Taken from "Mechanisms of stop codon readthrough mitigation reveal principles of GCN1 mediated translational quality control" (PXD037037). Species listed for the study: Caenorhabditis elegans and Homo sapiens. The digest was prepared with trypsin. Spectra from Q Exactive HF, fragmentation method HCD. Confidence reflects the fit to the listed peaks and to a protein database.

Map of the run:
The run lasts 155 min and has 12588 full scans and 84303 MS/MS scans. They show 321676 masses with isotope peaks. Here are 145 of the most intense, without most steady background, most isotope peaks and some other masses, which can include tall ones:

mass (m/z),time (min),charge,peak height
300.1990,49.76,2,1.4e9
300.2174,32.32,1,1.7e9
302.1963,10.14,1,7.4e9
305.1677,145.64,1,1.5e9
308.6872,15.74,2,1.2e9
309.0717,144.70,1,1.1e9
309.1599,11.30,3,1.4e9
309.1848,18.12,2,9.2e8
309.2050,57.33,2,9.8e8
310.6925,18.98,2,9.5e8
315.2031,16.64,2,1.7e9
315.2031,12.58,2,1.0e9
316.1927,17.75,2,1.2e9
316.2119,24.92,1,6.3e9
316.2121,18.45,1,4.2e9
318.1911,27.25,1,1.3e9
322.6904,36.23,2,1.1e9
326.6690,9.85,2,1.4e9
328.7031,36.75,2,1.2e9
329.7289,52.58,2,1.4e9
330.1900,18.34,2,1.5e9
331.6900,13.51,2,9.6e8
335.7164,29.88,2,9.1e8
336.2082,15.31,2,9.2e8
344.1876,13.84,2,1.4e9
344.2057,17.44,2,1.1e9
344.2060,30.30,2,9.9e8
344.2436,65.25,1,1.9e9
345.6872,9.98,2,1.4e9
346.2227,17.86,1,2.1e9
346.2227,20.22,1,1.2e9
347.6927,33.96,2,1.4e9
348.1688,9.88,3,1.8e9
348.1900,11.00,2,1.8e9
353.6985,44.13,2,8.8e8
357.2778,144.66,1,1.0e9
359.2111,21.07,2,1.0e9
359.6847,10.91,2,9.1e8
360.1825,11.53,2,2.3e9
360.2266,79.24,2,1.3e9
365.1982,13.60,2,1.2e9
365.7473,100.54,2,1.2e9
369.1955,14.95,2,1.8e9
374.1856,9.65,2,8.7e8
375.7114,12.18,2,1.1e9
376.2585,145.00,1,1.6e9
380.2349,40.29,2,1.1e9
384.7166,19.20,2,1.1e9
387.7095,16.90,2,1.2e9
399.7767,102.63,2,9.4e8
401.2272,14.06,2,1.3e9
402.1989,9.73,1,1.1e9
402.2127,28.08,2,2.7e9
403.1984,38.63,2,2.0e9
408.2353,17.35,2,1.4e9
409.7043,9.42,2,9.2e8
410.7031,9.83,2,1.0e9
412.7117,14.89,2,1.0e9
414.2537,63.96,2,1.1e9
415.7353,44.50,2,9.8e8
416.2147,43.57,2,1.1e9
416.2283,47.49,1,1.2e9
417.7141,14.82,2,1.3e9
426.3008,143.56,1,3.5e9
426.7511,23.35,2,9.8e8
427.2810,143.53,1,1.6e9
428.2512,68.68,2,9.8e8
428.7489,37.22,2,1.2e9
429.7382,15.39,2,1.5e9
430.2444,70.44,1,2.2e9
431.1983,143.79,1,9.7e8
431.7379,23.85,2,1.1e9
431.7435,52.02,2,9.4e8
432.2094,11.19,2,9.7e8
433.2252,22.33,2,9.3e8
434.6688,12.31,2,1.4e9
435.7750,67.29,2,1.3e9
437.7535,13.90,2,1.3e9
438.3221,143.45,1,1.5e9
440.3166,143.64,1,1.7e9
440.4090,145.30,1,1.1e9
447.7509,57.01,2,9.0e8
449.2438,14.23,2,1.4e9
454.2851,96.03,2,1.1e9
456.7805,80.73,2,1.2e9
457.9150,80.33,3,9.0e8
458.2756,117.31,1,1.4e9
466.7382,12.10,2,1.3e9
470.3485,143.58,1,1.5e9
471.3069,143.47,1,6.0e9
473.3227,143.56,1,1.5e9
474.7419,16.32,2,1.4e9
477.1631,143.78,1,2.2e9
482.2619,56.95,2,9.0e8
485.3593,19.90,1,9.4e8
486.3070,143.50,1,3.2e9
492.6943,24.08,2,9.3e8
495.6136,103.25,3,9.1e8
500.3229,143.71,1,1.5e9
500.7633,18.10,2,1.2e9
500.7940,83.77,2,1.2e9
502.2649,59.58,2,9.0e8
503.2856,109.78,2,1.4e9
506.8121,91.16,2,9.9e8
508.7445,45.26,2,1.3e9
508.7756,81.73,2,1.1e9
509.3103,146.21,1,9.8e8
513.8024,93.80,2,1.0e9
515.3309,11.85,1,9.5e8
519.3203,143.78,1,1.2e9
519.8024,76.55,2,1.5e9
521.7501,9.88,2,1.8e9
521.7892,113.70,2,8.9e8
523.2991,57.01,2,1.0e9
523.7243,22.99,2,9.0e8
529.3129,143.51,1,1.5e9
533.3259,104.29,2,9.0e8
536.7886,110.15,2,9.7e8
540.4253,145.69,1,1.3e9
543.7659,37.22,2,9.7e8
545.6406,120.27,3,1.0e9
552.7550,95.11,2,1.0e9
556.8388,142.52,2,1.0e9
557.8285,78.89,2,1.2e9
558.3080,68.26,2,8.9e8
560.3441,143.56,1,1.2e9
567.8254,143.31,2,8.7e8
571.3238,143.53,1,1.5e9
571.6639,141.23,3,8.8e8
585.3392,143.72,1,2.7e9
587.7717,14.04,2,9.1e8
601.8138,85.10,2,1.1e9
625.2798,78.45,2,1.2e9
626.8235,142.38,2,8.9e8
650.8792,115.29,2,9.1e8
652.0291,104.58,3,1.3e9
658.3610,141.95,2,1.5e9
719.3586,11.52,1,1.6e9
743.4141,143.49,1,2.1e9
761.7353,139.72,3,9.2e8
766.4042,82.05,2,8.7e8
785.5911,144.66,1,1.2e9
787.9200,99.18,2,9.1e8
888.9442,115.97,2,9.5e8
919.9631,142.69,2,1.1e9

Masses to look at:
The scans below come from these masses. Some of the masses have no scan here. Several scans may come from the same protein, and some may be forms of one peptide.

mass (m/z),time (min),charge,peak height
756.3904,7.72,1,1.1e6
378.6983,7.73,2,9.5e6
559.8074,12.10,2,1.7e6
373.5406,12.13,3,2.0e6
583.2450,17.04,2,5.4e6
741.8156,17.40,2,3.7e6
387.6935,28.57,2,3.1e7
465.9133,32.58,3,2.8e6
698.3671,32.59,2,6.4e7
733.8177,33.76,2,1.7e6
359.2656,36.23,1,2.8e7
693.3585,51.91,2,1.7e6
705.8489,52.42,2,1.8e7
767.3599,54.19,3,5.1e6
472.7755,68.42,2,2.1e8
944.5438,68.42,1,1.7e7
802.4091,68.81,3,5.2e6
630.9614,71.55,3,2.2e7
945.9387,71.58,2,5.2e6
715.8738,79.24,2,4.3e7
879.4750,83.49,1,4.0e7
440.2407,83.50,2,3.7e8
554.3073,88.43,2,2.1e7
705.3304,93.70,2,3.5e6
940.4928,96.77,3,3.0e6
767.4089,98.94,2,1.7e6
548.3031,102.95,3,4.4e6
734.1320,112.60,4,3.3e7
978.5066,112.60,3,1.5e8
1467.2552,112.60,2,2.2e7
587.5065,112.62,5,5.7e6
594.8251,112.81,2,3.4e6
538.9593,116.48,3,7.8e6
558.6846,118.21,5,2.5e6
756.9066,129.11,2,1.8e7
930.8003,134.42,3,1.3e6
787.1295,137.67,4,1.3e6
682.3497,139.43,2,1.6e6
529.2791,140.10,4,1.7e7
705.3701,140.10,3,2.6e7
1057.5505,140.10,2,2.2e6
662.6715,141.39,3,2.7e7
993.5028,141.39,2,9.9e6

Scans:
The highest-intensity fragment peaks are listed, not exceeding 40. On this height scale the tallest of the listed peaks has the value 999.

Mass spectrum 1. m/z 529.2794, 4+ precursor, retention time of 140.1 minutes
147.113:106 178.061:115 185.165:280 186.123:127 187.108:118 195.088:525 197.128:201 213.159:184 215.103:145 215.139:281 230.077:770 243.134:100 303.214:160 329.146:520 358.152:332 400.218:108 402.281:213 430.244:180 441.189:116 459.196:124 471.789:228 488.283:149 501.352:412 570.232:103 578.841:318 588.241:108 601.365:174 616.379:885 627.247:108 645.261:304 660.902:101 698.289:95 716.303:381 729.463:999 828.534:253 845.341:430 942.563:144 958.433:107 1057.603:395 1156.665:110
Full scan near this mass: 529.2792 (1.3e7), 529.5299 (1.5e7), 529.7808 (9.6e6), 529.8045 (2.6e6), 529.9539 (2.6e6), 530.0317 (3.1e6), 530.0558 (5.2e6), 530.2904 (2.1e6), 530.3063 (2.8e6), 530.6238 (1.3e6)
Fragment ions: 147.11 (y(1) +K), 303.21 (y(2) +R), 402.28 (y(3) +V), 501.35 (y(4) +V), 616.38 (y(5) +D), 729.46 (y(6) +L), 828.53 (y(7) +V), 942.56 (y(8) +N), 471.79 (y(8) 2+), 1057.60 (y(9) +D), 1156.67 (y(10) +V), 578.84 (y(10) 2+), 195.09 (b(2) +GH), 358.15 (b(3) +Y), 459.20 (b(4) +T), 588.24 (b(5) +E), 645.26 (b(6) +G), 716.30 (b(7) +A), 845.34 (b(8) +E), 958.43 (b(9) +L), 441.19 (b(4)-H2O), 570.23 (b(5)-H2O), 627.25 (b(6)-H2O), 698.29 (b(7)-H2O), 185.17 (internal LV-CO), 187.11 (internal VD-CO), 213.16 (internal LV), 215.10 (internal VD), 215.14 (internal EL-CO), 230.08 (internal DN), 243.13 (internal EL), 329.15 (internal VDN)
Candidates, best first:
* GHYTEGAELVDNVLDVVRK | 99%
From: a variant or close relative of Tubulin beta-2 chain (tbb-2, P52275)

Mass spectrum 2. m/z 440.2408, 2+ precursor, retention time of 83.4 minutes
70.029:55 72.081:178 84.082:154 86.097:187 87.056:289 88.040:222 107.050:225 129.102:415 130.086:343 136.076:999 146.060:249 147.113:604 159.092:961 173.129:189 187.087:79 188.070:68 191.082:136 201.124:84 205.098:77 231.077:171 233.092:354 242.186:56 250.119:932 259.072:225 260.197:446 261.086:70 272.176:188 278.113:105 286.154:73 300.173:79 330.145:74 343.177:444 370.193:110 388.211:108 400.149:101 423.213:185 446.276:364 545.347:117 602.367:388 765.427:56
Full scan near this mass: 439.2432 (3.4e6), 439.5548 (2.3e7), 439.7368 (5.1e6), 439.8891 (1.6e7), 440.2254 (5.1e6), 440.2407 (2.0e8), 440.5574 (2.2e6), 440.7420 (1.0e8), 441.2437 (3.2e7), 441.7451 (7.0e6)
Fragment ions: 147.11 (y(1) +K), 260.20 (y(2) +L), 446.28 (y(3) +W), 545.35 (y(4) +V), 602.37 (y(5) +G), 765.43 (y(6) +Y), 278.11 (b(2) +NY), 129.10 (y(1)-H2O), 130.09 (y(1)-NH3), 242.19 (y(2)-H2O), 261.09 (b(2)-NH3), 87.06 (a(1)), 250.12 (a(2)), 272.18 (internal WL-CO), 286.15 (internal VW), 300.17 (internal WL), 343.18 (internal GVW), 72.08 (imm V), 84.08 (imm K-NH3), 86.10 (imm L/I), 136.08 (imm Y), 159.09 (imm W)
Candidates, best first:
* NYGVWLK | 99%
From: Large ribosomal subunit protein eL20 (rpl-18A, O44480)

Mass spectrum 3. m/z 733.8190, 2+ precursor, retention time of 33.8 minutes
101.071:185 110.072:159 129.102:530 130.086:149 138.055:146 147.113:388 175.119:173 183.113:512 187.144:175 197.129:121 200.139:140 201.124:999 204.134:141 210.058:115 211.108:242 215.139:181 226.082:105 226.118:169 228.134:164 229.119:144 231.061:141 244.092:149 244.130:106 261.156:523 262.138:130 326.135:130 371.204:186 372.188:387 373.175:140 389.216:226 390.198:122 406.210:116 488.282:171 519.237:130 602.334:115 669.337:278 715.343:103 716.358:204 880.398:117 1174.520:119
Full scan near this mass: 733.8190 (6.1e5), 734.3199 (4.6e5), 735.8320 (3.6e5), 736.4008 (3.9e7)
Fragment ions: 147.11 (y(1) +K), 261.16 (y(2) +N), 389.22 (y(3) +Q), 488.28 (y(4) +V), 880.40 (y(7) +M[Oxidation]MN), 229.12 (b(2) +EV), 129.10 (y(1)-H2O), 130.09 (y(1)-NH3), 244.13 (y(2)-NH3), 371.20 (y(3)-H2O), 372.19 (y(3)-NH3), 1174.52 (y(10)-CH4SO), 211.11 (b(2)-H2O), 326.14 (b(3)-H2O), 201.12 (a(2)), 200.14 (internal VQ-CO), 228.13 (internal VQ), 231.06 (internal DD), 244.09 (internal DQ), 101.07 (imm Q)
Candidates, best first:
* EVDDQM[Oxidation]MNVQNK | 75%
* EVDDQMM[Oxidation]NVQNK | 25%
From: a variant or close relative of Tubulin beta-2 chain (tbb-2, P52275)

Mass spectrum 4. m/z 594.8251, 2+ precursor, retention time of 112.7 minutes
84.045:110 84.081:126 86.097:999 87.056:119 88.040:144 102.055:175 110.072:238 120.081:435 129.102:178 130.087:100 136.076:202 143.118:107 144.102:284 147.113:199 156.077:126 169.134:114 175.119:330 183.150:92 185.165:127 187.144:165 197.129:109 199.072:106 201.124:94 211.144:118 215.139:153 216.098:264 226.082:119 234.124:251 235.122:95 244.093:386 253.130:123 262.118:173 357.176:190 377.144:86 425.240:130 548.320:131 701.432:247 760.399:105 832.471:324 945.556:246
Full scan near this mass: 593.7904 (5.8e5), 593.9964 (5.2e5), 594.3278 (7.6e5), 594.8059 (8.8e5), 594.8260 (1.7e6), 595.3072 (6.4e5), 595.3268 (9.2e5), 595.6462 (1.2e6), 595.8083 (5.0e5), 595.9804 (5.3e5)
Fragment ions: 175.12 (y(1) +R), 701.43 (y(6)), 832.47 (y(7) +M), 945.56 (y(8) +L), 244.09 (b(2) +NE), 357.18 (b(3) +L), 226.08 (b(2)-H2O), 87.06 (a(1)), 216.10 (a(2)), 84.05 (imm E-H2O), 86.10 (imm L/I), 102.06 (imm E)
Candidates, best first:
* NELMNSVLLR | 90%
From: Pre-mRNA-splicing factor SYF1 (syf-1, P91175)

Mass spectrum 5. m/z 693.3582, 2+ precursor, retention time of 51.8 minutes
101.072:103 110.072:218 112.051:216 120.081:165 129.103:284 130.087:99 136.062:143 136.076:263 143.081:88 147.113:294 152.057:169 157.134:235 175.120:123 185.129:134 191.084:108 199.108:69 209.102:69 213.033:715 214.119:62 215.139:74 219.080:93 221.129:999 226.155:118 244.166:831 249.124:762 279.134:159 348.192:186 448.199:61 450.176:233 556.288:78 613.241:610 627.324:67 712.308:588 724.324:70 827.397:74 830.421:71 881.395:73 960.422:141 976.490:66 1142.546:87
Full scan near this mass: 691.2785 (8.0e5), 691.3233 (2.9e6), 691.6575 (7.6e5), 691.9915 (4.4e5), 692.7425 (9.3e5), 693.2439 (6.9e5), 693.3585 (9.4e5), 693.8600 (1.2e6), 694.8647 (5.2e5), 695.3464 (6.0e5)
Fragment ions: 147.11 (y(1) +K), 244.17 (y(2) +P), 830.42 (y(8)), 185.13 (b(2) +AI), 348.19 (b(3) +Y), 556.29 (b(5) +AH), 627.32 (b(6) +A), 827.40 (b(8) +AE), 1142.55 (b(11) +ISD), 129.10 (y(1)-H2O), 130.09 (y(1)-NH3), 226.16 (y(2)-H2O), 157.13 (a(2)), 110.07 (imm H), 136.08 (imm Y)
Candidates, best first:
* AIYAHAAEISDPK | 99%
From: Pre-mRNA-splicing factor SYF1 (syf-1, P91175)

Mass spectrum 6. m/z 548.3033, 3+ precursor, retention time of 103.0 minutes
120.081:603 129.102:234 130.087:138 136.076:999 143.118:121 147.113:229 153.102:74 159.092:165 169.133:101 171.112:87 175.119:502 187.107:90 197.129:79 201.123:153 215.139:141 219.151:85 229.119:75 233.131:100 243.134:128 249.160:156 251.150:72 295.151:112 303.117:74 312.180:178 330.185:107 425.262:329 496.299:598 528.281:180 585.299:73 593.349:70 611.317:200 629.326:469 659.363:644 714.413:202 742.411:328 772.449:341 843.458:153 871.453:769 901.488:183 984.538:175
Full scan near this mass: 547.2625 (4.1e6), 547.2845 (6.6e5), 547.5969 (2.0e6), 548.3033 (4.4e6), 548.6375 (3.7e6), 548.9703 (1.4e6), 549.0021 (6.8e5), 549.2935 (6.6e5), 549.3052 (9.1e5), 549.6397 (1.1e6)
Fragment ions: 175.12 (y(1) +R), 312.18 (y(2) +H), 425.26 (y(3) +L), 496.30 (y(4) +A), 659.36 (y(5) +Y), 330.19 (y(5) 2+), 772.45 (y(6) +L), 901.49 (y(7) +E), 528.28 (b(4)), 629.33 (b(5) +T), 742.41 (b(6) +L), 871.45 (b(7) +E), 984.54 (b(8) +L), 295.15 (y(2)-NH3), 611.32 (b(5)-H2O), 714.41 (a(6)), 843.46 (a(7)), 197.13 (internal TL-H2O), 215.14 (internal TL), 243.13 (internal LE), 251.15 (internal LH), 136.08 (imm Y)
Candidates, best first:
* RLEETLELYALHR | 99%
From: Spectrin beta chain (unc-70, E0AHA7)

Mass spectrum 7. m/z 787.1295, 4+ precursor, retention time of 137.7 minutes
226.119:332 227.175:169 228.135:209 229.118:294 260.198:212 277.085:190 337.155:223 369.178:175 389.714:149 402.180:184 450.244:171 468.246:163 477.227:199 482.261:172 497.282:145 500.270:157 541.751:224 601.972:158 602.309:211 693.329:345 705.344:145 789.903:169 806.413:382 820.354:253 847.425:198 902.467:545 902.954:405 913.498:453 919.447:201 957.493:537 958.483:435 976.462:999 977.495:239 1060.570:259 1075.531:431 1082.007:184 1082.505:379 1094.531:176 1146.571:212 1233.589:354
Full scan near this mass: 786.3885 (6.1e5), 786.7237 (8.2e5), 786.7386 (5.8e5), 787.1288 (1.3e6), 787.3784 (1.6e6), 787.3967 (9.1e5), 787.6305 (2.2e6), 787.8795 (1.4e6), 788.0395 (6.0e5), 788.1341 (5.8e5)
Fragment ions: 260.20 (y(2) +IK), 957.49 (y(8)), 1094.53 (y(9) +H), 789.90 (y(13) 2+), 902.47 (y(15) 2+ +PQ), 601.97 (y(15) 3+), 337.16 (b(3) +AQH), 450.24 (b(4) +I), 693.33 (b(6) +DQ), 806.41 (b(7) +L), 477.23 (b(8) 2+ +M[Oxidation]), 1082.51 (b(9) +E), 541.75 (b(9) 2+), 958.48 (y(16)-NH3 2+), 468.25 (internal EPQL), 602.31 (y(15) 3+ isotope)
Candidates, best first:
* AQHIDQLM[Oxidation]EMEPQLEELHPDELENIK | 90%
From: Spectrin beta chain (unc-70, E0AHA7)

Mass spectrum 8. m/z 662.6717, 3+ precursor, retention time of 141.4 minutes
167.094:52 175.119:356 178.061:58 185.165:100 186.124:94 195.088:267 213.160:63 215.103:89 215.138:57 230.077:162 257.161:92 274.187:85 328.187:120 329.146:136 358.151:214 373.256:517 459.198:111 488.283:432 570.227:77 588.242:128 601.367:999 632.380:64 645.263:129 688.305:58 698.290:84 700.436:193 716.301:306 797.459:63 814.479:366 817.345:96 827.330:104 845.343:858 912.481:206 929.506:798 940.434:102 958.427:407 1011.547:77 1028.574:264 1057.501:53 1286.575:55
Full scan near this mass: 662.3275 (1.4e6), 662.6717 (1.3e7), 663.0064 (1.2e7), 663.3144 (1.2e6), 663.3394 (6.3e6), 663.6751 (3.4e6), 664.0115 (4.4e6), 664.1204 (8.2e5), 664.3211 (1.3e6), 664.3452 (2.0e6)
Against scan 1, this peptide measures about 128.10 Da lighter. Recurring here: that scan's b(2), b(3), b(4), b(5), b(6), b(7), b(8) and b(9). Shifted by that mass: that scan's y(2) to 175.12 (y(1) here), y(3) to 274.19 (y(2) here), y(4) to 373.26 (y(3) here), y(5) to 488.28 (y(4) here), y(6) to 601.37 (y(5) here).
Fragment ions: 175.12 (y(1) +R), 274.19 (y(2) +V), 373.26 (y(3) +V), 488.28 (y(4) +D), 601.37 (y(5) +L), 700.44 (y(6) +V), 814.48 (y(7) +N), 929.51 (y(8) +D), 1028.57 (y(9) +V), 195.09 (b(2) +GH), 358.15 (b(3) +Y), 459.20 (b(4) +T), 588.24 (b(5) +E), 645.26 (b(6) +G), 716.30 (b(7) +A), 845.34 (b(8) +E), 958.43 (b(9) +L), 1057.50 (b(10) +V), 1286.58 (b(12) +DN), 257.16 (y(2)-NH3), 797.46 (y(7)-NH3), 912.48 (y(8)-NH3), 1011.55 (y(9)-NH3), 570.23 (b(5)-H2O), 698.29 (b(7)-H2O), 827.33 (b(8)-H2O), 167.09 (a(2)), 688.31 (a(7)), 817.35 (a(8)), 185.17 (internal LV-CO), 213.16 (internal LV), 215.10 (internal VD), 230.08 (internal DN), 328.19 (internal LVD), 329.15 (internal VDN)
Candidates, best first:
* GHYTEGAELVDNVLDVVR | 99%
From: a variant or close relative of Tubulin beta-2 chain (tbb-2, P52275)

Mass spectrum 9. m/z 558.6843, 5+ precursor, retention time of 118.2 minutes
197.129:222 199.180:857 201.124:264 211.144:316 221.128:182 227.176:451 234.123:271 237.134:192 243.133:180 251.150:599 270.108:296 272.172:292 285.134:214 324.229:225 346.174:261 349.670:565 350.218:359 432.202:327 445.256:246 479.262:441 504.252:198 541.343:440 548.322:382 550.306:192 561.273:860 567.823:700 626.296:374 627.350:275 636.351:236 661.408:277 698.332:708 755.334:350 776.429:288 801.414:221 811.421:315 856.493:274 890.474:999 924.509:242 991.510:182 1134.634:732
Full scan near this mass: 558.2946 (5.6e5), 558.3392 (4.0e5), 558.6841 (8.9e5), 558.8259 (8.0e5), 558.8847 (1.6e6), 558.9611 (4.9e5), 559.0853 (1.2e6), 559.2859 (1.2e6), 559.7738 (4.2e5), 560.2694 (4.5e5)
Fragment ions: 504.25 (y(5)), 561.27 (y(6) +G), 698.33 (y(7) +H), 349.67 (y(7) 2+), 811.42 (y(8) +I), 924.51 (y(9) +L), 1134.63 (y(11) +PI), 567.82 (y(11) 2+), 636.35 (y(12) 2+ +H), 251.15 (b(2) +IH), 350.22 (b(3) +V), 479.26 (b(4) +E), 626.30 (b(5) +M[Oxidation]), 755.33 (b(6) +E), 627.35 (y(12)-H2O 2+), 199.18 (internal IL-CO), 201.12 (internal TV), 211.14 (internal PI), 227.18 (internal IL), 237.13 (internal HV), 270.11 (internal PGD), 285.13 (internal FH), 324.23 (internal PIL), 432.20 (internal FFH)
Candidates, best first:
* IHVEM[Oxidation]EPGDTVFFHPILIHGSGANR | 99%
From: Probable phytanoyl-CoA dioxygenase (ZK550.6, O62515)

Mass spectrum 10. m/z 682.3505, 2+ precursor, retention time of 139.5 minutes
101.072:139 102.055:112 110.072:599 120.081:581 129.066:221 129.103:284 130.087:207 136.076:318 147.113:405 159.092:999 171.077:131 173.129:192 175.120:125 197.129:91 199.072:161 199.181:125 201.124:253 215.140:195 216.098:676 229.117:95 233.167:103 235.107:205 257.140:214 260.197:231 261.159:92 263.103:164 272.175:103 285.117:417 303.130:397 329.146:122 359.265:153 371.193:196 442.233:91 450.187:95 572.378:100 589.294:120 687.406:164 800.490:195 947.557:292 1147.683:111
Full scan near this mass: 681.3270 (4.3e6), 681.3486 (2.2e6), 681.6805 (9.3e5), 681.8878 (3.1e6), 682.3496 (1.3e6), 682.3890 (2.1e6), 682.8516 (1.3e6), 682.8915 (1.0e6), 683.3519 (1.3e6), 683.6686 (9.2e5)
Fragment ions: 147.11 (y(1) +K), 260.20 (y(2) +L), 129.10 (y(1)-H2O), 130.09 (y(1)-NH3), 257.14 (a(2)), 102.06 (imm E), 110.07 (imm H), 120.08 (imm F)
Candidates, best first:
* HFLDFDELSLK | 60%
From: Leishmanolysin-like peptidase (CELE_T13B5.9, Q965L2), if the peptide is right

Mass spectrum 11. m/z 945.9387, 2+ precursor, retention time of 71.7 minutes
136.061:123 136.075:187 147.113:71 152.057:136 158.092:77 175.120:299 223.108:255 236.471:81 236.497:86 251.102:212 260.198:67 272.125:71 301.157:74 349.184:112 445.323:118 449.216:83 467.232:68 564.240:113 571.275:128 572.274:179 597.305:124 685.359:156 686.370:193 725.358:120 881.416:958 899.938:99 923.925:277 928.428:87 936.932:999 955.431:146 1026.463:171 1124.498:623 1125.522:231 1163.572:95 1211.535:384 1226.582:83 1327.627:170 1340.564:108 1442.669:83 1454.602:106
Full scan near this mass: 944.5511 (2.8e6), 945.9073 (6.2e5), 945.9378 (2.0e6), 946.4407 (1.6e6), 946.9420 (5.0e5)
Fragment ions: 175.12 (y(1) +R), 955.43 (y(8)), 1026.46 (y(9) +A), 1125.52 (y(10) +V), 1226.58 (y(11) +T), 1327.63 (y(12) +T), 1442.67 (y(13) +D), 881.42 (y(15) 2+ +YR), 449.22 (b(3) +EYR), 564.24 (b(4) +D), 1163.57 (b(11)), 158.09 (y(1)-NH3), 936.93 (p-H2O 2+), 136.08 (imm Y)
Candidates, best first:
* EYRDTTVAGAVTQ[Deamidated]C[Carbamidomethyl]YR | 95%
From: Large ribosomal subunit protein eL20 (rpl-18A, O44480)

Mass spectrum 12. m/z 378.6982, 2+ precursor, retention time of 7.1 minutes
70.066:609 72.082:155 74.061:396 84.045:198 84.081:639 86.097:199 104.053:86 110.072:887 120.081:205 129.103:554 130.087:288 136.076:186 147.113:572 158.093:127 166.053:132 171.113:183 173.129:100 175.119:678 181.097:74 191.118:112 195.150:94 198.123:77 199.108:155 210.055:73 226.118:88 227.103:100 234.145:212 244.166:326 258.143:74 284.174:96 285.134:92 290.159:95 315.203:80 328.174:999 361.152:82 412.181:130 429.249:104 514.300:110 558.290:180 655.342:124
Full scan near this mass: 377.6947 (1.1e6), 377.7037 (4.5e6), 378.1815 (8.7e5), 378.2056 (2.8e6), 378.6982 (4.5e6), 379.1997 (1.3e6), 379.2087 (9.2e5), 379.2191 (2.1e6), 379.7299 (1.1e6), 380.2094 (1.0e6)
Fragment ions: 147.11 (y(1) +K), 244.17 (y(2) +P), 315.20 (y(3) +A), 429.25 (y(4) +N), 558.29 (y(5) +E), 655.34 (y(6) +P), 328.17 (y(6) 2+), 199.11 (b(2) +TP), 129.10 (y(1)-H2O), 130.09 (y(1)-NH3), 181.10 (b(2)-H2O), 74.06 (a(1)), 171.11 (a(2)), 227.10 (internal PE), 412.18 (internal PENA), 70.07 (imm P), 84.05 (imm E-H2O), 84.08 (imm K-NH3)
Candidates, best first:
* TPENAPK | 99%
From: Secreted protein (CELE_Y39B6A.5, Q9NET2)

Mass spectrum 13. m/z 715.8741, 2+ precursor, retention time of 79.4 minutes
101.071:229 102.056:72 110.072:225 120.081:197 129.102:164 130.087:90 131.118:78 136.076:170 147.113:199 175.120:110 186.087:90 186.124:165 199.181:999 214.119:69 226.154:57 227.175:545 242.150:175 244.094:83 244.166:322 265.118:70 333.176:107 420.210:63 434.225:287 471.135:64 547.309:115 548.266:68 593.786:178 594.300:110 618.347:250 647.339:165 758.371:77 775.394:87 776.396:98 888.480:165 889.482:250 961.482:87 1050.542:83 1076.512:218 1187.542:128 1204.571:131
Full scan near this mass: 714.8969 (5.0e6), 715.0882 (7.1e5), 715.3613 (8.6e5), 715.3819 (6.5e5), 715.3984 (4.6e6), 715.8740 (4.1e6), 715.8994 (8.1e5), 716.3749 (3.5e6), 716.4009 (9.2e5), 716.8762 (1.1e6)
Fragment ions: 147.11 (y(1) +K), 333.18 (y(3) +GE), 434.23 (y(4) +T), 547.31 (y(5) +I), 618.35 (y(6) +A), 961.48 (y(9) +DEV), 1076.51 (y(10) +D), 1204.57 (y(11) +Q), 227.18 (b(2) +IL), 129.10 (y(1)-H2O), 130.09 (y(1)-NH3), 1187.54 (y(11)-NH3), 593.79 (y(11)-H2O 2+), 199.18 (a(2)), 242.15 (internal LQ), 244.09 (internal QD), 101.07 (imm Q), 102.06 (imm E)
Candidates, best first:
* ILQDDEVAITGEK | 99%
From: Large ribosomal subunit protein P1 (rplp-1, P91913)

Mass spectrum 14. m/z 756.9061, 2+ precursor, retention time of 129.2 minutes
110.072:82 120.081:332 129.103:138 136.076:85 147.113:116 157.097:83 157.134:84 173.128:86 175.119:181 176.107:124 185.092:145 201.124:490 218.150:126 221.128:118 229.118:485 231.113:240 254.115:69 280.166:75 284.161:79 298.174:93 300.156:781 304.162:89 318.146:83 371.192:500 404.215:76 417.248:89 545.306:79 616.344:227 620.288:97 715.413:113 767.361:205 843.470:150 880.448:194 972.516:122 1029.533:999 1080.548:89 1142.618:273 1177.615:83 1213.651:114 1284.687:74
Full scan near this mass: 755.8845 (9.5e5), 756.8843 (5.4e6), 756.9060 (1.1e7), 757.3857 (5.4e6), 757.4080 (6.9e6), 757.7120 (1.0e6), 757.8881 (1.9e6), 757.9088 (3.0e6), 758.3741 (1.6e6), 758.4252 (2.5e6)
Fragment ions: 175.12 (y(1) +R), 304.16 (y(2) +E), 417.25 (y(3) +I), 545.31 (y(4) +Q), 616.34 (y(5) +A), 715.41 (y(6) +V), 843.47 (y(7) +Q), 972.52 (y(8) +E), 1029.53 (y(9) +G), 1142.62 (y(10) +I), 1213.65 (y(11) +A), 1284.69 (y(12) +A), 229.12 (b(2) +DI), 300.16 (b(3) +A), 371.19 (b(4) +A), 880.45 (b(9)-NH3), 201.12 (a(2))
Candidates, best first:
* DIAAIGEQVAQIER | 99%
From: Spectrin beta chain (unc-70, E0AHA7)
Likely also present: FTSPSILFTDADAK (2+), giving 147.11 (y(1)), 218.15 (y(2)), 404.22 (y(4)), 620.29 (y(6)), 767.36 (y(7)), 1177.62 (y(11))

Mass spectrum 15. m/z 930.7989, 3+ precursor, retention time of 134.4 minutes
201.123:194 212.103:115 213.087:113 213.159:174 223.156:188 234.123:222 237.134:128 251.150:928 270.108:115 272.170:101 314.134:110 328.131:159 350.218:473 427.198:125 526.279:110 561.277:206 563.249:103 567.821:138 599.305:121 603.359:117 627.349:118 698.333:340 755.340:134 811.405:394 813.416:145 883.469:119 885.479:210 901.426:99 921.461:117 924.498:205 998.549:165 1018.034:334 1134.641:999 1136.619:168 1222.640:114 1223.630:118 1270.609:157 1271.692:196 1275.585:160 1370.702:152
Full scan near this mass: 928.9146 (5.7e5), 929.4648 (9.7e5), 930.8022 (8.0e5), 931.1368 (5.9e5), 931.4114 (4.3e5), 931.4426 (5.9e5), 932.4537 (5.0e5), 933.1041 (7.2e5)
Fragment ions: 561.28 (y(6)), 698.33 (y(7) +H), 811.41 (y(8) +I), 924.50 (y(9) +L), 1134.64 (y(11) +PI), 567.82 (y(11) 2+), 1271.69 (y(12) +H), 883.47 (y(16) 2+), 1018.03 (y(19) 2+ +PGD), 251.15 (b(2) +IH), 350.22 (b(3) +V), 755.34 (b(6) +EM[Oxidation]E), 563.25 (b(10) 2+), 627.35 (y(12)-H2O 2+), 223.16 (a(2)), 201.12 (internal TV), 237.13 (internal HV), 270.11 (internal PGD)
Candidates, best first:
* IHVEM[Oxidation]EPGDTVFFHPILIHGSGANR with an M+1 precursor | 90%
From: Probable phytanoyl-CoA dioxygenase (ZK550.6, O62515)

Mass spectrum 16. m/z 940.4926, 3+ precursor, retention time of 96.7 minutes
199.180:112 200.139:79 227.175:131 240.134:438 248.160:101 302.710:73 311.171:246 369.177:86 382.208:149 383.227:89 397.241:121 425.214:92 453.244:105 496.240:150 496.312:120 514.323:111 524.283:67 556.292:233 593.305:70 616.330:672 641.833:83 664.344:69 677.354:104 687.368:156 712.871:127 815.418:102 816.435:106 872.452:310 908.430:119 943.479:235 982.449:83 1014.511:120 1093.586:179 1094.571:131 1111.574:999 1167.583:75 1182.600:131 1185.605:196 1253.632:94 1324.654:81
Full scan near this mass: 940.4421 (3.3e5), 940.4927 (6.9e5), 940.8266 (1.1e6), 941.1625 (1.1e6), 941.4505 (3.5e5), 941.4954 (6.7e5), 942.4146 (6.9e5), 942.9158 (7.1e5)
Fragment ions: 248.16 (y(2) +TK), 616.33 (y(6)), 687.37 (y(7) +A), 815.42 (y(9) +GA), 872.45 (y(10) +G), 943.48 (y(11) +A), 1014.51 (y(12) +A), 1111.57 (y(13) +P), 556.29 (y(13) 2+), 1182.60 (y(14) +A), 1253.63 (y(15) +A), 227.18 (b(2) +LI), 514.32 (b(5) +TSV), 816.44 (b(9)), 1185.61 (b(14)), 397.24 (b(4)-H2O), 496.31 (b(5)-H2O), 1167.58 (b(14)-H2O), 199.18 (a(2)), 240.13 (internal APA), 311.17 (internal APAA), 369.18 (internal PAAE), 382.21 (internal PAAAA), 425.21 (internal PAAGGA), 453.24 (internal PAAAAA)
Candidates, best first:
* LITSVSSGAGSGPAPAAAAAAPAAGGAAPAAETK | 90%
From: Large ribosomal subunit protein P1 (rplp-1, P91913)

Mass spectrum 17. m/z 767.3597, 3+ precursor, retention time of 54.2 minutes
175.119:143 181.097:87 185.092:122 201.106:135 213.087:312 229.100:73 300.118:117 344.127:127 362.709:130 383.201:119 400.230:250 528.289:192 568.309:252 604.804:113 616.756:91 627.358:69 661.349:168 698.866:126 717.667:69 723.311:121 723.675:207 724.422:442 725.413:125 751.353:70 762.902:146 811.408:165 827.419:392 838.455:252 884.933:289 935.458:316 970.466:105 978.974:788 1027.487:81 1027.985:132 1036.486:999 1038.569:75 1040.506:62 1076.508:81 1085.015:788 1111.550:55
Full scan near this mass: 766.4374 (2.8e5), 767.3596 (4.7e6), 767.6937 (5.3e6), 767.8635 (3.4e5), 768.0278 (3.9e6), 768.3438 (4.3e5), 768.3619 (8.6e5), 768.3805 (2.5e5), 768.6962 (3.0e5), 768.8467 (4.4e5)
Fragment ions: 175.12 (y(1) +R), 400.23 (y(3) +PQ), 528.29 (y(4) +Q), 627.36 (y(5) +V), 362.71 (y(6) 2+ +P), 838.46 (y(7) +N), 1038.57 (y(9) +TV), 698.87 (y(12) 2+ +SRD), 762.90 (y(13) 2+ +Q), 827.42 (y(14) 2+ +E), 884.93 (y(15) 2+ +D), 935.46 (y(16) 2+ +T), 978.97 (y(17) 2+ +S), 1036.49 (y(18) 2+ +D), 1085.02 (y(19) 2+ +P), 723.68 (y(19) 3+), 229.10 (b(2) +MP), 344.13 (b(3) +D), 383.20 (y(3)-NH3), 970.47 (y(17)-NH3 2+), 1027.49 (y(18)-H2O 2+), 1076.51 (y(19)-NH3 2+), 201.11 (a(2)), 185.09 (internal PD-CO), 213.09 (internal PD), 300.12 (internal PDS), 1027.99 (y(18)-H2O 2+ isotope)
Candidates, best first:
* MPDSTDEQSRDTVNPVQPQR | 99%
From: Ras-related protein Rab-10 (rab-10, Q94148)

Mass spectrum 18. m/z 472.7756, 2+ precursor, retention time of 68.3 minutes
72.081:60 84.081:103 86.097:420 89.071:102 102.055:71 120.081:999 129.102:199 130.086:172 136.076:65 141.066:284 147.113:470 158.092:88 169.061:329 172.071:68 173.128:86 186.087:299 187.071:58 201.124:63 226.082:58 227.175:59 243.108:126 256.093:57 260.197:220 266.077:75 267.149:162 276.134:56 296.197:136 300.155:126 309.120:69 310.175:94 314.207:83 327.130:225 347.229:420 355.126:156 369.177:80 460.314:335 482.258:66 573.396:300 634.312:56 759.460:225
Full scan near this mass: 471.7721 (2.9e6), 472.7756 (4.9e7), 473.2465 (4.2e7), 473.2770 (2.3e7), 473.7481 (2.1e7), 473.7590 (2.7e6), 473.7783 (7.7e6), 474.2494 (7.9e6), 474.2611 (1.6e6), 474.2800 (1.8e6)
Fragment ions: 147.11 (y(1) +K), 260.20 (y(2) +I), 347.23 (y(3) +S), 460.31 (y(4) +L), 573.40 (y(5) +I), 759.46 (y(7) +GE), 186.09 (b(2) +AN), 243.11 (b(3) +G), 129.10 (y(1)-H2O), 130.09 (y(1)-NH3), 169.06 (b(2)-NH3), 226.08 (b(3)-NH3), 355.13 (b(4)-NH3), 158.09 (a(2)), 172.07 (internal NG), 173.13 (internal LS-CO), 187.07 (internal GE), 201.12 (internal LS), 227.18 (internal IL), 296.20 (internal ILS-H2O), 300.16 (internal GEI), 314.21 (internal ILS), 84.08 (imm K-NH3), 86.10 (imm L/I), 102.06 (imm E)
Candidates, best first:
* ANGEILSIK | 99%
From: Large ribosomal subunit protein eL20 (rpl-18A, O44480)

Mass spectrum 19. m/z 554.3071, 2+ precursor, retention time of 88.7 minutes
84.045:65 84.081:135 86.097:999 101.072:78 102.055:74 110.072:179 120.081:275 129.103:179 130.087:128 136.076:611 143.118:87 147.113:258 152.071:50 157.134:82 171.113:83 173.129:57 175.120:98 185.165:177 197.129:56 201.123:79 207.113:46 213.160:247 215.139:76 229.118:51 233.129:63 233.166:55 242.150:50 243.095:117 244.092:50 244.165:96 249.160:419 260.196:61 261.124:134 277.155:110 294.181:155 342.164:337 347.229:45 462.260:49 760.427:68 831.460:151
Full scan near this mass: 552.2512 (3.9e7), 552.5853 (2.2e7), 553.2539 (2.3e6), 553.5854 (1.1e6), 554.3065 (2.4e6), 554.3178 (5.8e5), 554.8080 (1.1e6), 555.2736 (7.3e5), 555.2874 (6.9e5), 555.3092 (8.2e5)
Fragment ions: 147.11 (y(1) +K), 347.23 (y(3) +LS), 462.26 (y(4) +D), 760.43 (y(7) +GLQ), 831.46 (y(8) +A), 277.16 (b(2) +LY), 129.10 (y(1)-H2O), 130.09 (y(1)-NH3), 249.16 (a(2)), 143.12 (internal GL-CO), 171.11 (internal GL), 173.13 (internal LS-CO), 201.12 (internal LS), 229.12 (internal DL), 242.15 (internal LQ), 244.09 (internal QD), 84.05 (imm Q-NH3), 84.08 (imm K-NH3), 86.10 (imm L/I), 101.07 (imm Q), 136.08 (imm Y)
Candidates, best first:
* LYAGLQDLSK | 99%
From: Spectrin beta chain (unc-70, E0AHA7)

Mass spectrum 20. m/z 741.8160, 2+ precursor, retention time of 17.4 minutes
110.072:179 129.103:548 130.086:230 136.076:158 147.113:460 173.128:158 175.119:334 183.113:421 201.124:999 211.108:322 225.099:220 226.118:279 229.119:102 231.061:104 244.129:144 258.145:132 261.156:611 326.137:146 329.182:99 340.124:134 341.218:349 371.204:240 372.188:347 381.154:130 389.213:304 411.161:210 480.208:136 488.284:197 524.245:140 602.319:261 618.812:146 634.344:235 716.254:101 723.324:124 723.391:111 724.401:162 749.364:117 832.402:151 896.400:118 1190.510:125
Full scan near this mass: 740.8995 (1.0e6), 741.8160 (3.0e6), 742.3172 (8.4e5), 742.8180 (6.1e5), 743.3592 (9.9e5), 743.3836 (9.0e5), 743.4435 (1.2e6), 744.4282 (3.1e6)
Fragment ions: 147.11 (y(1) +K), 261.16 (y(2) +N), 389.21 (y(3) +Q), 488.28 (y(4) +V), 602.32 (y(5) +N), 749.36 (y(6) +M[Oxidation]), 896.40 (y(7) +M[Oxidation]), 229.12 (b(2) +EV), 129.10 (y(1)-H2O), 130.09 (y(1)-NH3), 244.13 (y(2)-NH3), 371.20 (y(3)-H2O), 372.19 (y(3)-NH3), 832.40 (y(7)-CH4SO), 1190.51 (y(10)-CH4SO), 211.11 (b(2)-H2O), 326.14 (b(3)-H2O), 716.25 (b(6)-H2O), 201.12 (a(2)), 231.06 (internal DD)
Candidates, best first:
* EVDDQM[Oxidation]M[Oxidation]NVQNK | 99%
From: a variant or close relative of Tubulin beta-2 chain (tbb-2, P52275)

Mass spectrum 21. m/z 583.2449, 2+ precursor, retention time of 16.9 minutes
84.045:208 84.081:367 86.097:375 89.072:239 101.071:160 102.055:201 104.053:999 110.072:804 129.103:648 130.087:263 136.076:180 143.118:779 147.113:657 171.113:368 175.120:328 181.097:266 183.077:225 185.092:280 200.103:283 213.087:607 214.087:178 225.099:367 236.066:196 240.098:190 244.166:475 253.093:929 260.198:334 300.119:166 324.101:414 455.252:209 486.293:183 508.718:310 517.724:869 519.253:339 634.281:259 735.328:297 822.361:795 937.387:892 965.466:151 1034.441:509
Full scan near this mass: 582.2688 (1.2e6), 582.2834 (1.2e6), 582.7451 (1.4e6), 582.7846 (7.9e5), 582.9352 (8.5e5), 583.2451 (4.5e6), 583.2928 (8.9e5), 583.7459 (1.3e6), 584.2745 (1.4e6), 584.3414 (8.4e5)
Fragment ions: 175.12 (y(1) +R), 519.25 (y(4) +EQS), 634.28 (y(5) +D), 735.33 (y(6) +T), 822.36 (y(7) +S), 937.39 (y(8) +D), 1034.44 (y(9) +P), 517.72 (y(9) 2+), 508.72 (y(9)-H2O 2+), 300.12 (internal PDS), 84.05 (imm E-H2O), 101.07 (imm Q), 102.06 (imm E), 104.05 (imm M)
Candidates, best first:
* MPDSTDEQSR | 99%
From: Ras-related protein Rab-10 (rab-10, Q94148)

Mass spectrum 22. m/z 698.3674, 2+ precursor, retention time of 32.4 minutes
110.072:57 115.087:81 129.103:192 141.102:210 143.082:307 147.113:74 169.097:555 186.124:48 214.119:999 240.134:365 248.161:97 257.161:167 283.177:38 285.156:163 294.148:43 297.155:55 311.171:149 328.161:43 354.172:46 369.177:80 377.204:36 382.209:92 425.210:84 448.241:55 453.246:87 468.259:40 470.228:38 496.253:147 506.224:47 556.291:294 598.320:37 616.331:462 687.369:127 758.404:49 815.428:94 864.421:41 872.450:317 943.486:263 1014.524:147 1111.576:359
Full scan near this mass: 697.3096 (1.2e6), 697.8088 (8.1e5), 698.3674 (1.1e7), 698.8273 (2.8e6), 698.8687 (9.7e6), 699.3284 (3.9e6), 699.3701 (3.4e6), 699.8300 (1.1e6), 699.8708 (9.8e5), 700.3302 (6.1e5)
Against scan 16, this peptide measures about 1423.74 Da lighter. Recurring here: that scan's y(6), y(7), y(9), y(10), y(11), y(12), y(13) and y(13) 2+.
Fragment ions: 147.11 (y(1) +K), 248.16 (y(2) +T), 377.20 (y(3) +E), 448.24 (y(4) +A), 616.33 (y(6) +PA), 687.37 (y(7) +A), 758.40 (y(8) +A), 815.43 (y(9) +G), 872.45 (y(10) +G), 943.49 (y(11) +A), 1014.52 (y(12) +A), 1111.58 (y(13) +P), 556.29 (y(13) 2+), 143.08 (b(2) +AA), 214.12 (b(3) +A), 285.16 (b(4) +A), 382.21 (b(5) +P), 453.25 (b(6) +A), 129.10 (y(1)-H2O), 598.32 (y(6)-H2O), 115.09 (a(2)), 186.12 (a(3)), 257.16 (a(4)), 141.10 (internal AP-CO), 169.10 (internal AP), 240.13 (internal AAP), 297.16 (internal PAAG), 311.17 (internal AAAP), 369.18 (internal PAAE), 470.23 (internal PAAET)
Candidates, best first:
* AAAAPAAGGAAPAAETK | 99%
From: Large ribosomal subunit protein P1 (rplp-1, P91913)

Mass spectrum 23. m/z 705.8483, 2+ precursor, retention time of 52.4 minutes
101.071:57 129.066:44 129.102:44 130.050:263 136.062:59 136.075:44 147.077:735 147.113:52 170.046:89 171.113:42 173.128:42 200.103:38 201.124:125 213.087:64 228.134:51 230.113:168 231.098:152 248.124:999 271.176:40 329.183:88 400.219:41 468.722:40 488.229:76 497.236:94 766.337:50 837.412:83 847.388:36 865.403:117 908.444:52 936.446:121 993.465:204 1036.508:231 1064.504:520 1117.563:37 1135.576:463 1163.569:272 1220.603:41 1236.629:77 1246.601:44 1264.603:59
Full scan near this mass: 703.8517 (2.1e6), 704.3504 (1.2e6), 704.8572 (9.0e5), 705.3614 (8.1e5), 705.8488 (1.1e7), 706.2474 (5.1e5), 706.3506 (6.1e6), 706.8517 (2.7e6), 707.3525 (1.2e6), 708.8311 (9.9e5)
Fragment ions: 147.08 (y(1) +Q), 248.12 (y(2) +T), 766.34 (b(6)), 865.40 (b(7) +V), 936.45 (b(8) +A), 468.72 (b(8) 2+), 993.47 (b(9) +G), 497.24 (b(9) 2+), 1064.50 (b(10) +A), 1163.57 (b(11) +V), 129.07 (y(1)-H2O), 130.05 (y(1)-NH3), 230.11 (y(2)-H2O), 231.10 (y(2)-NH3), 329.18 (y(3)-H2O), 400.22 (y(4)-H2O), 847.39 (b(7)-H2O), 488.23 (b(9)-H2O 2+), 1246.60 (b(12)-H2O), 837.41 (a(7)), 908.44 (a(8)), 1036.51 (a(10)), 1135.58 (a(11)), 171.11 (internal VA), 173.13 (internal TV-CO), 200.10 (internal AGA), 201.12 (internal TV), 228.13 (internal VAG), 101.07 (imm Q), 136.08 (imm Y)
Candidates, best first:
* EYRDTTVAGAVTQ | 98%
From: Large ribosomal subunit protein eL20 (rpl-18A, O44480)

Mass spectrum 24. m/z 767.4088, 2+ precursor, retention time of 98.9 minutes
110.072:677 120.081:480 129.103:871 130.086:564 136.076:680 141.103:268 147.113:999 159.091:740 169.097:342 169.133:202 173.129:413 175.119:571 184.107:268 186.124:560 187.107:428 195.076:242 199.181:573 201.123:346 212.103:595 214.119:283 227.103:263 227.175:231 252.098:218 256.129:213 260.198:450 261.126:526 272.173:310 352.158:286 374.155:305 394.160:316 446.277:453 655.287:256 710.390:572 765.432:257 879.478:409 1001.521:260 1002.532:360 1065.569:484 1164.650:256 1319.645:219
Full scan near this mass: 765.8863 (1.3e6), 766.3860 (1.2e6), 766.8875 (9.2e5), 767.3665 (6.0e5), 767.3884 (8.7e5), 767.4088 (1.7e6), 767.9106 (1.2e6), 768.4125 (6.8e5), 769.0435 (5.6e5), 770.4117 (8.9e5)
Relative to scan 2, this peptide measures about 654.34 Da heavier. Shared peaks include that scan's y(1), y(2), y(3) and y(6).
Fragment ions: 147.11 (y(1) +K), 260.20 (y(2) +L), 446.28 (y(3) +W), 765.43 (y(6) +YGV), 879.48 (y(7) +N), 1065.57 (y(8) +K[Carboxymethyl]), 1164.65 (y(9) +V), 710.39 (y(12) 2+ +PGT), 212.10 (b(2) +NP), 129.10 (y(1)-H2O), 130.09 (y(1)-NH3), 195.08 (b(2)-NH3), 252.10 (b(3)-NH3), 352.16 (b(4)-H2O), 184.11 (a(2)), 173.13 (internal TV-CO), 201.12 (internal TV), 256.13 (internal PGT), 136.08 (imm Y), 159.09 (imm W)
Candidates, best first:
* NPGTVK[Carboxymethyl]NYGVWLK | 75%
From: Large ribosomal subunit protein eL20 (rpl-18A, O44480), if the peptide is right

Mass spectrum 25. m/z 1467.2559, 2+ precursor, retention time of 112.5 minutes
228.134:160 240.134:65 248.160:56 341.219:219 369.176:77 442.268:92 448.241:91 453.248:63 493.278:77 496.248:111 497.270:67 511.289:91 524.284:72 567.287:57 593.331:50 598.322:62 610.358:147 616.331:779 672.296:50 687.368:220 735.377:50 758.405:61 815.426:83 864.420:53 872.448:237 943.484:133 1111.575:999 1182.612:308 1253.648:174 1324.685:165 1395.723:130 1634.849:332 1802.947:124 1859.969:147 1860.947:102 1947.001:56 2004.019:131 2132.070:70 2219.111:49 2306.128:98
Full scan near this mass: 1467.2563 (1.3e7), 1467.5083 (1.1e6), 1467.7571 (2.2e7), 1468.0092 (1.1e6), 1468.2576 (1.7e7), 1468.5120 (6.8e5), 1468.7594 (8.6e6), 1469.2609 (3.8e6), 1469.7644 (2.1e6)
Against scan 16, the neutral mass is about 114.04 Da heavier. The peaks in common include scan 16's y(6), y(7), y(9), y(10), y(11), y(13), y(14) and y(15). Shifted by that mass: that scan's b(2) to 341.22 (b(3) here).
Fragment ions: 248.16 (y(2) +TK), 448.24 (y(4) +AE), 616.33 (y(6) +PA), 687.37 (y(7) +A), 758.41 (y(8) +A), 815.43 (y(9) +G), 872.45 (y(10) +G), 943.48 (y(11) +A), 1111.58 (y(13) +PA), 1182.61 (y(14) +A), 1253.65 (y(15) +A), 1324.69 (y(16) +A), 1395.72 (y(17) +A), 1634.85 (y(20) +PAA), 1802.95 (y(22) +PA), 1859.97 (y(23) +G), 1947.00 (y(24) +S), 2004.02 (y(25) +G), 2132.07 (y(27) +GA), 2219.11 (y(28) +S), 2306.13 (y(29) +S), 228.13 (b(2) +NL), 341.22 (b(3) +I), 442.27 (b(4) +T), 598.32 (y(6)-H2O), 511.29 (b(5)-H2O), 610.36 (b(6)-H2O), 240.13 (internal APA), 369.18 (internal PAAE), 453.25 (internal PAAAAA)
Candidates, best first:
* NLITSVSSGAGSGPAPAAAAAAPAAGGAAPAAETK | 99%
From: Large ribosomal subunit protein P1 (rplp-1, P91913)

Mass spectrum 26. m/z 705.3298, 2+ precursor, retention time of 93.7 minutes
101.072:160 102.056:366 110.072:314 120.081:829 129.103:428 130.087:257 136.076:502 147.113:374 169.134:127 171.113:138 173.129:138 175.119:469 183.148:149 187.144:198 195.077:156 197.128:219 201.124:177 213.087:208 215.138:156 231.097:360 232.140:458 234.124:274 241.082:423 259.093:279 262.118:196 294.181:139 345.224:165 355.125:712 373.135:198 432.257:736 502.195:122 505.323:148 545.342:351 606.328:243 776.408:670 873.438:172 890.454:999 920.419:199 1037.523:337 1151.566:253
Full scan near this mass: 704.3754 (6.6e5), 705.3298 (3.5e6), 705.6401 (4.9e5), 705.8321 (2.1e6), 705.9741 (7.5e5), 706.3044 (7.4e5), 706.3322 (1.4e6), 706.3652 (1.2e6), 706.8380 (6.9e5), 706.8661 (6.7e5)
Fragment ions: 175.12 (y(1) +R), 232.14 (y(2) +G), 345.22 (y(3) +L), 432.26 (y(4) +S), 545.34 (y(5) +I), 776.41 (y(7) +AC[Carbamidomethyl]), 890.45 (y(8) +N), 1037.52 (y(9) +F), 1151.57 (y(10) +N), 259.09 (b(2) +EE), 373.14 (b(3) +N), 241.08 (b(2)-H2O), 355.13 (b(3)-H2O), 502.20 (b(4)-H2O), 102.06 (a(1)), 231.10 (a(2)), 171.11 (internal LG), 173.13 (internal IS-CO), 201.12 (internal IS), 234.12 (internal NF-CO), 262.12 (internal NF), 120.08 (imm F)
Candidates, best first:
* EENFNAC[Carbamidomethyl]ISLGR | 99%
From: Spectrin beta chain (unc-70, E0AHA7)

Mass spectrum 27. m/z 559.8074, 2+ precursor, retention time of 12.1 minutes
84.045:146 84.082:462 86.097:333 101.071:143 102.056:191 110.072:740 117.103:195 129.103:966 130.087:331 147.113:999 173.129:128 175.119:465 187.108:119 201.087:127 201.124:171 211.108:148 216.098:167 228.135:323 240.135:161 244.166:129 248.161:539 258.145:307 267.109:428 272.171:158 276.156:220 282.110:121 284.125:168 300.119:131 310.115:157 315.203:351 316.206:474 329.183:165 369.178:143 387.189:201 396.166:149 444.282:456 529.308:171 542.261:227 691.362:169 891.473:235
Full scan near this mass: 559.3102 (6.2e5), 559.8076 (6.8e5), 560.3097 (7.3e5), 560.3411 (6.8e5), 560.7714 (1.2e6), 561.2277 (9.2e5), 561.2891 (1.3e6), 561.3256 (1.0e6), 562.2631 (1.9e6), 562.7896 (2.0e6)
Fragment ions: 147.11 (y(1) +K), 248.16 (y(2) +T), 691.36 (y(6)), 891.47 (y(8) +TV), 228.14 (b(2) +VQ), 329.18 (b(3) +T), 129.10 (y(1)-H2O), 130.09 (y(1)-NH3), 211.11 (b(2)-NH3), 84.05 (imm E-H2O), 84.08 (imm K-NH3), 101.07 (imm Q), 102.06 (imm E)
Candidates, best first:
* VQTVKAEDTK | 99%
From: Large ribosomal subunit protein eL20 (rpl-18A, O44480)

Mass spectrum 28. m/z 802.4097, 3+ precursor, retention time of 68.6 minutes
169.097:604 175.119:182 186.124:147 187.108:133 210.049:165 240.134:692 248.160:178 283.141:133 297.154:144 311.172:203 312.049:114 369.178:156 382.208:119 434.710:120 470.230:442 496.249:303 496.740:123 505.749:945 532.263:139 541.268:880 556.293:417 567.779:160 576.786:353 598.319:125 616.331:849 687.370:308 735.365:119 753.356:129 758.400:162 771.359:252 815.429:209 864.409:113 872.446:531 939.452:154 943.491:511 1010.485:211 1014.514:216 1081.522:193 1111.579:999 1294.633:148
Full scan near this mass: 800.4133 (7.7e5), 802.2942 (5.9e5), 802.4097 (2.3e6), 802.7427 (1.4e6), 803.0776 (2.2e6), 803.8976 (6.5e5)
Relative to scan 16, the neutral mass is about 414.25 Da lighter. The peaks in common include scan 16's y(6), y(7), y(9), y(10), y(11), y(12), y(13) and y(13) 2+. Shifted by that mass: that scan's b(14) to 771.36 (b(10) here).
Fragment ions: 248.16 (y(2) +TK), 616.33 (y(6)), 687.37 (y(7) +A), 758.40 (y(8) +A), 815.43 (y(9) +G), 872.45 (y(10) +G), 943.49 (y(11) +A), 1014.51 (y(12) +A), 1111.58 (y(13) +P), 556.29 (y(13) 2+), 187.11 (b(2) +VS), 771.36 (b(10)), 939.45 (b(12) +PA), 1010.49 (b(13) +A), 1081.52 (b(14) +A), 1294.63 (b(17) +AAA), 598.32 (y(6)-H2O), 169.10 (b(2)-H2O), 753.36 (b(10)-H2O), 240.13 (internal APA), 297.15 (internal PAAG), 311.17 (internal APAA), 369.18 (internal PAAE), 382.21 (internal PAAAA)
Candidates, best first:
* VSSGAGSGPAPAAAAAAPAAGGAAPAAETK | 90%
From: Large ribosomal subunit protein P1 (rplp-1, P91913)

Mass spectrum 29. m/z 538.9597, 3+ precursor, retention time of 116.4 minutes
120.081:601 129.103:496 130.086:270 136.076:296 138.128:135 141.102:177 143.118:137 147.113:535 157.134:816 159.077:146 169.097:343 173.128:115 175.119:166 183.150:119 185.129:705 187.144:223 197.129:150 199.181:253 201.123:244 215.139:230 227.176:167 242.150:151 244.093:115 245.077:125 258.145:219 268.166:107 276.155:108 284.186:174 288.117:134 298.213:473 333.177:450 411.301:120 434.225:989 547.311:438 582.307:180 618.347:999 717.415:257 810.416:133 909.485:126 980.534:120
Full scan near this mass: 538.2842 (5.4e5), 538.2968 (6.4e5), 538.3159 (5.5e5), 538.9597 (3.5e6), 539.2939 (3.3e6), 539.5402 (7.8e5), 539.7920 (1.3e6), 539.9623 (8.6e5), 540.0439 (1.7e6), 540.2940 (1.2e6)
Compared with scan 13, this peptide measures about 184.12 Da heavier. The peaks in common include that scan's y(1), y(3), y(4), y(5) and y(6). Shifted by that mass: scan 13's b(2) to 411.30 (b(4) here).
Fragment ions: 147.11 (y(1) +K), 276.16 (y(2) +E), 333.18 (y(3) +G), 434.23 (y(4) +T), 547.31 (y(5) +I), 618.35 (y(6) +A), 717.42 (y(7) +V), 185.13 (b(2) +AL), 298.21 (b(3) +I), 411.30 (b(4) +L), 129.10 (y(1)-H2O), 130.09 (y(1)-NH3), 258.15 (y(2)-H2O), 157.13 (a(2)), 159.08 (internal TG), 187.14 (internal IT-CO), 197.13 (internal IT-H2O), 199.18 (internal LI-CO), 215.14 (internal IT), 227.18 (internal LI), 242.15 (internal LQ), 244.09 (internal QD), 245.08 (internal DE), 288.12 (internal TGE)
Candidates, best first:
* ALILQDDEVAITGEK | 99%
From: Large ribosomal subunit protein P1 (rplp-1, P91913)

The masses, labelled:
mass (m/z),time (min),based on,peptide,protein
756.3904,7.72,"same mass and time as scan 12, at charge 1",TPENAPK,Secreted protein (Q9NET2)
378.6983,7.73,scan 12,TPENAPK,Secreted protein (Q9NET2)
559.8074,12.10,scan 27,VQTVKAEDTK,rpl-18A
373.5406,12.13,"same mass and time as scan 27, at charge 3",VQTVKAEDTK,rpl-18A
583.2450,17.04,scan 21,MPDSTDEQSR,rab-10
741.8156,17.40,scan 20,EVDDQM[Oxidation]M[Oxidation]NVQNK,a variant or close relative of tbb-2
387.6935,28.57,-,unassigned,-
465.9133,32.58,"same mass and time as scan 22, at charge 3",AAAAPAAGGAAPAAETK,rplp-1
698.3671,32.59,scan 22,AAAAPAAGGAAPAAETK,rplp-1
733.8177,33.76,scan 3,EVDDQM[Oxidation]MNVQNK (site uncertain),a variant or close relative of tbb-2
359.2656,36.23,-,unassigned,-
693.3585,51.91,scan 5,AIYAHAAEISDPK,syf-1
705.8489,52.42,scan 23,EYRDTTVAGAVTQ,rpl-18A
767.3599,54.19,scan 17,MPDSTDEQSRDTVNPVQPQR,rab-10
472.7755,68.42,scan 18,ANGEILSIK,rpl-18A
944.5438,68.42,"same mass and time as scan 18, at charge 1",ANGEILSIK,rpl-18A
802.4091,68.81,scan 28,VSSGAGSGPAPAAAAAAPAAGGAAPAAETK,rplp-1
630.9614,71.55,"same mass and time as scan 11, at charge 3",EYRDTTVAGAVTQ[Deamidated]C[Carbamidomethyl]YR,rpl-18A
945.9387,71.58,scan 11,EYRDTTVAGAVTQ[Deamidated]C[Carbamidomethyl]YR,rpl-18A
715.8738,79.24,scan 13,ILQDDEVAITGEK,rplp-1
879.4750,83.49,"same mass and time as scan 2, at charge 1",NYGVWLK,rpl-18A
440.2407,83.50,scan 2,NYGVWLK,rpl-18A
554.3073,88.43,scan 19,LYAGLQDLSK,unc-70
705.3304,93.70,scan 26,EENFNAC[Carbamidomethyl]ISLGR,unc-70
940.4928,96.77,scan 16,LITSVSSGAGSGPAPAAAAAAPAAGGAAPAAETK,rplp-1
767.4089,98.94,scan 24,NPGTVK[Carboxymethyl]NYGVWLK (uncertain),"rpl-18A, if the peptide is right"
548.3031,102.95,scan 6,RLEETLELYALHR,unc-70
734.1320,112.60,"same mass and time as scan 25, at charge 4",NLITSVSSGAGSGPAPAAAAAAPAAGGAAPAAETK,rplp-1
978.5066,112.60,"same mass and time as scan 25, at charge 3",NLITSVSSGAGSGPAPAAAAAAPAAGGAAPAAETK,rplp-1
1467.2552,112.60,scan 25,NLITSVSSGAGSGPAPAAAAAAPAAGGAAPAAETK,rplp-1
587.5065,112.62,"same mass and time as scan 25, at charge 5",NLITSVSSGAGSGPAPAAAAAAPAAGGAAPAAETK,rplp-1
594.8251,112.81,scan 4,NELMNSVLLR,syf-1
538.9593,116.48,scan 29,ALILQDDEVAITGEK,rplp-1
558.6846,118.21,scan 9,IHVEM[Oxidation]EPGDTVFFHPILIHGSGANR,ZK550.6
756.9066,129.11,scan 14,DIAAIGEQVAQIER,unc-70
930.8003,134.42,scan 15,IHVEM[Oxidation]EPGDTVFFHPILIHGSGANR with an M+1 precursor,ZK550.6
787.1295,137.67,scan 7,AQHIDQLM[Oxidation]EMEPQLEELHPDELENIK,unc-70
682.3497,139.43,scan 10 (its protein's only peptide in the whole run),HFLDFDELSLK (uncertain),"Leishmanolysin-like peptidase (Q965L2), if the peptide is right (rests on one peptide)"
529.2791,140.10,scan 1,GHYTEGAELVDNVLDVVRK,a variant or close relative of tbb-2
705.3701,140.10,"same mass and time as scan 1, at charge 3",GHYTEGAELVDNVLDVVRK,a variant or close relative of tbb-2
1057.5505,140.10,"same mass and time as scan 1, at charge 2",GHYTEGAELVDNVLDVVRK,a variant or close relative of tbb-2
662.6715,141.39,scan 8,GHYTEGAELVDNVLDVVR,a variant or close relative of tbb-2
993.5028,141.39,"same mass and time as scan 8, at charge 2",GHYTEGAELVDNVLDVVR,a variant or close relative of tbb-2

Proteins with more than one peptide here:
- Scans 1, 3, 8 and 20: 3 peptides of Tubulin beta-2 chain (tbb-2, P52275) or of its close relatives.
- Scans 2, 11, 18, 23 and 27: 5 peptides of Large ribosomal subunit protein eL20 (rpl-18A, O44480). These scans cover residues 60-68, 80-86, 99-114 and 132-141 of its 180 residues. Scan 24 may belong here too.
- Scans 4 and 5: 2 peptides of Pre-mRNA-splicing factor SYF1 (syf-1, P91175). These scans cover residues 348-357 and 690-702 of its 855 residues.
- Scans 6, 7, 14, 19 and 26: 5 peptides of Spectrin beta chain (unc-70, E0AHA7). These scans cover residues 1492-1517, 1738-1747, 1752-1764, 1911-1924 and 2023-2034 of its 2326 residues.
- Scans 13, 16, 22, 25, 28 and 29: 6 peptides of Large ribosomal subunit protein P1 (rplp-1, P91913). These scans cover residues 13-27 and 58-92 of its 111 residues.
- Scans 17 and 21: 2 peptides of Ras-related protein Rab-10 (rab-10, Q94148). These scans cover residues 174-193 of its 201 residues.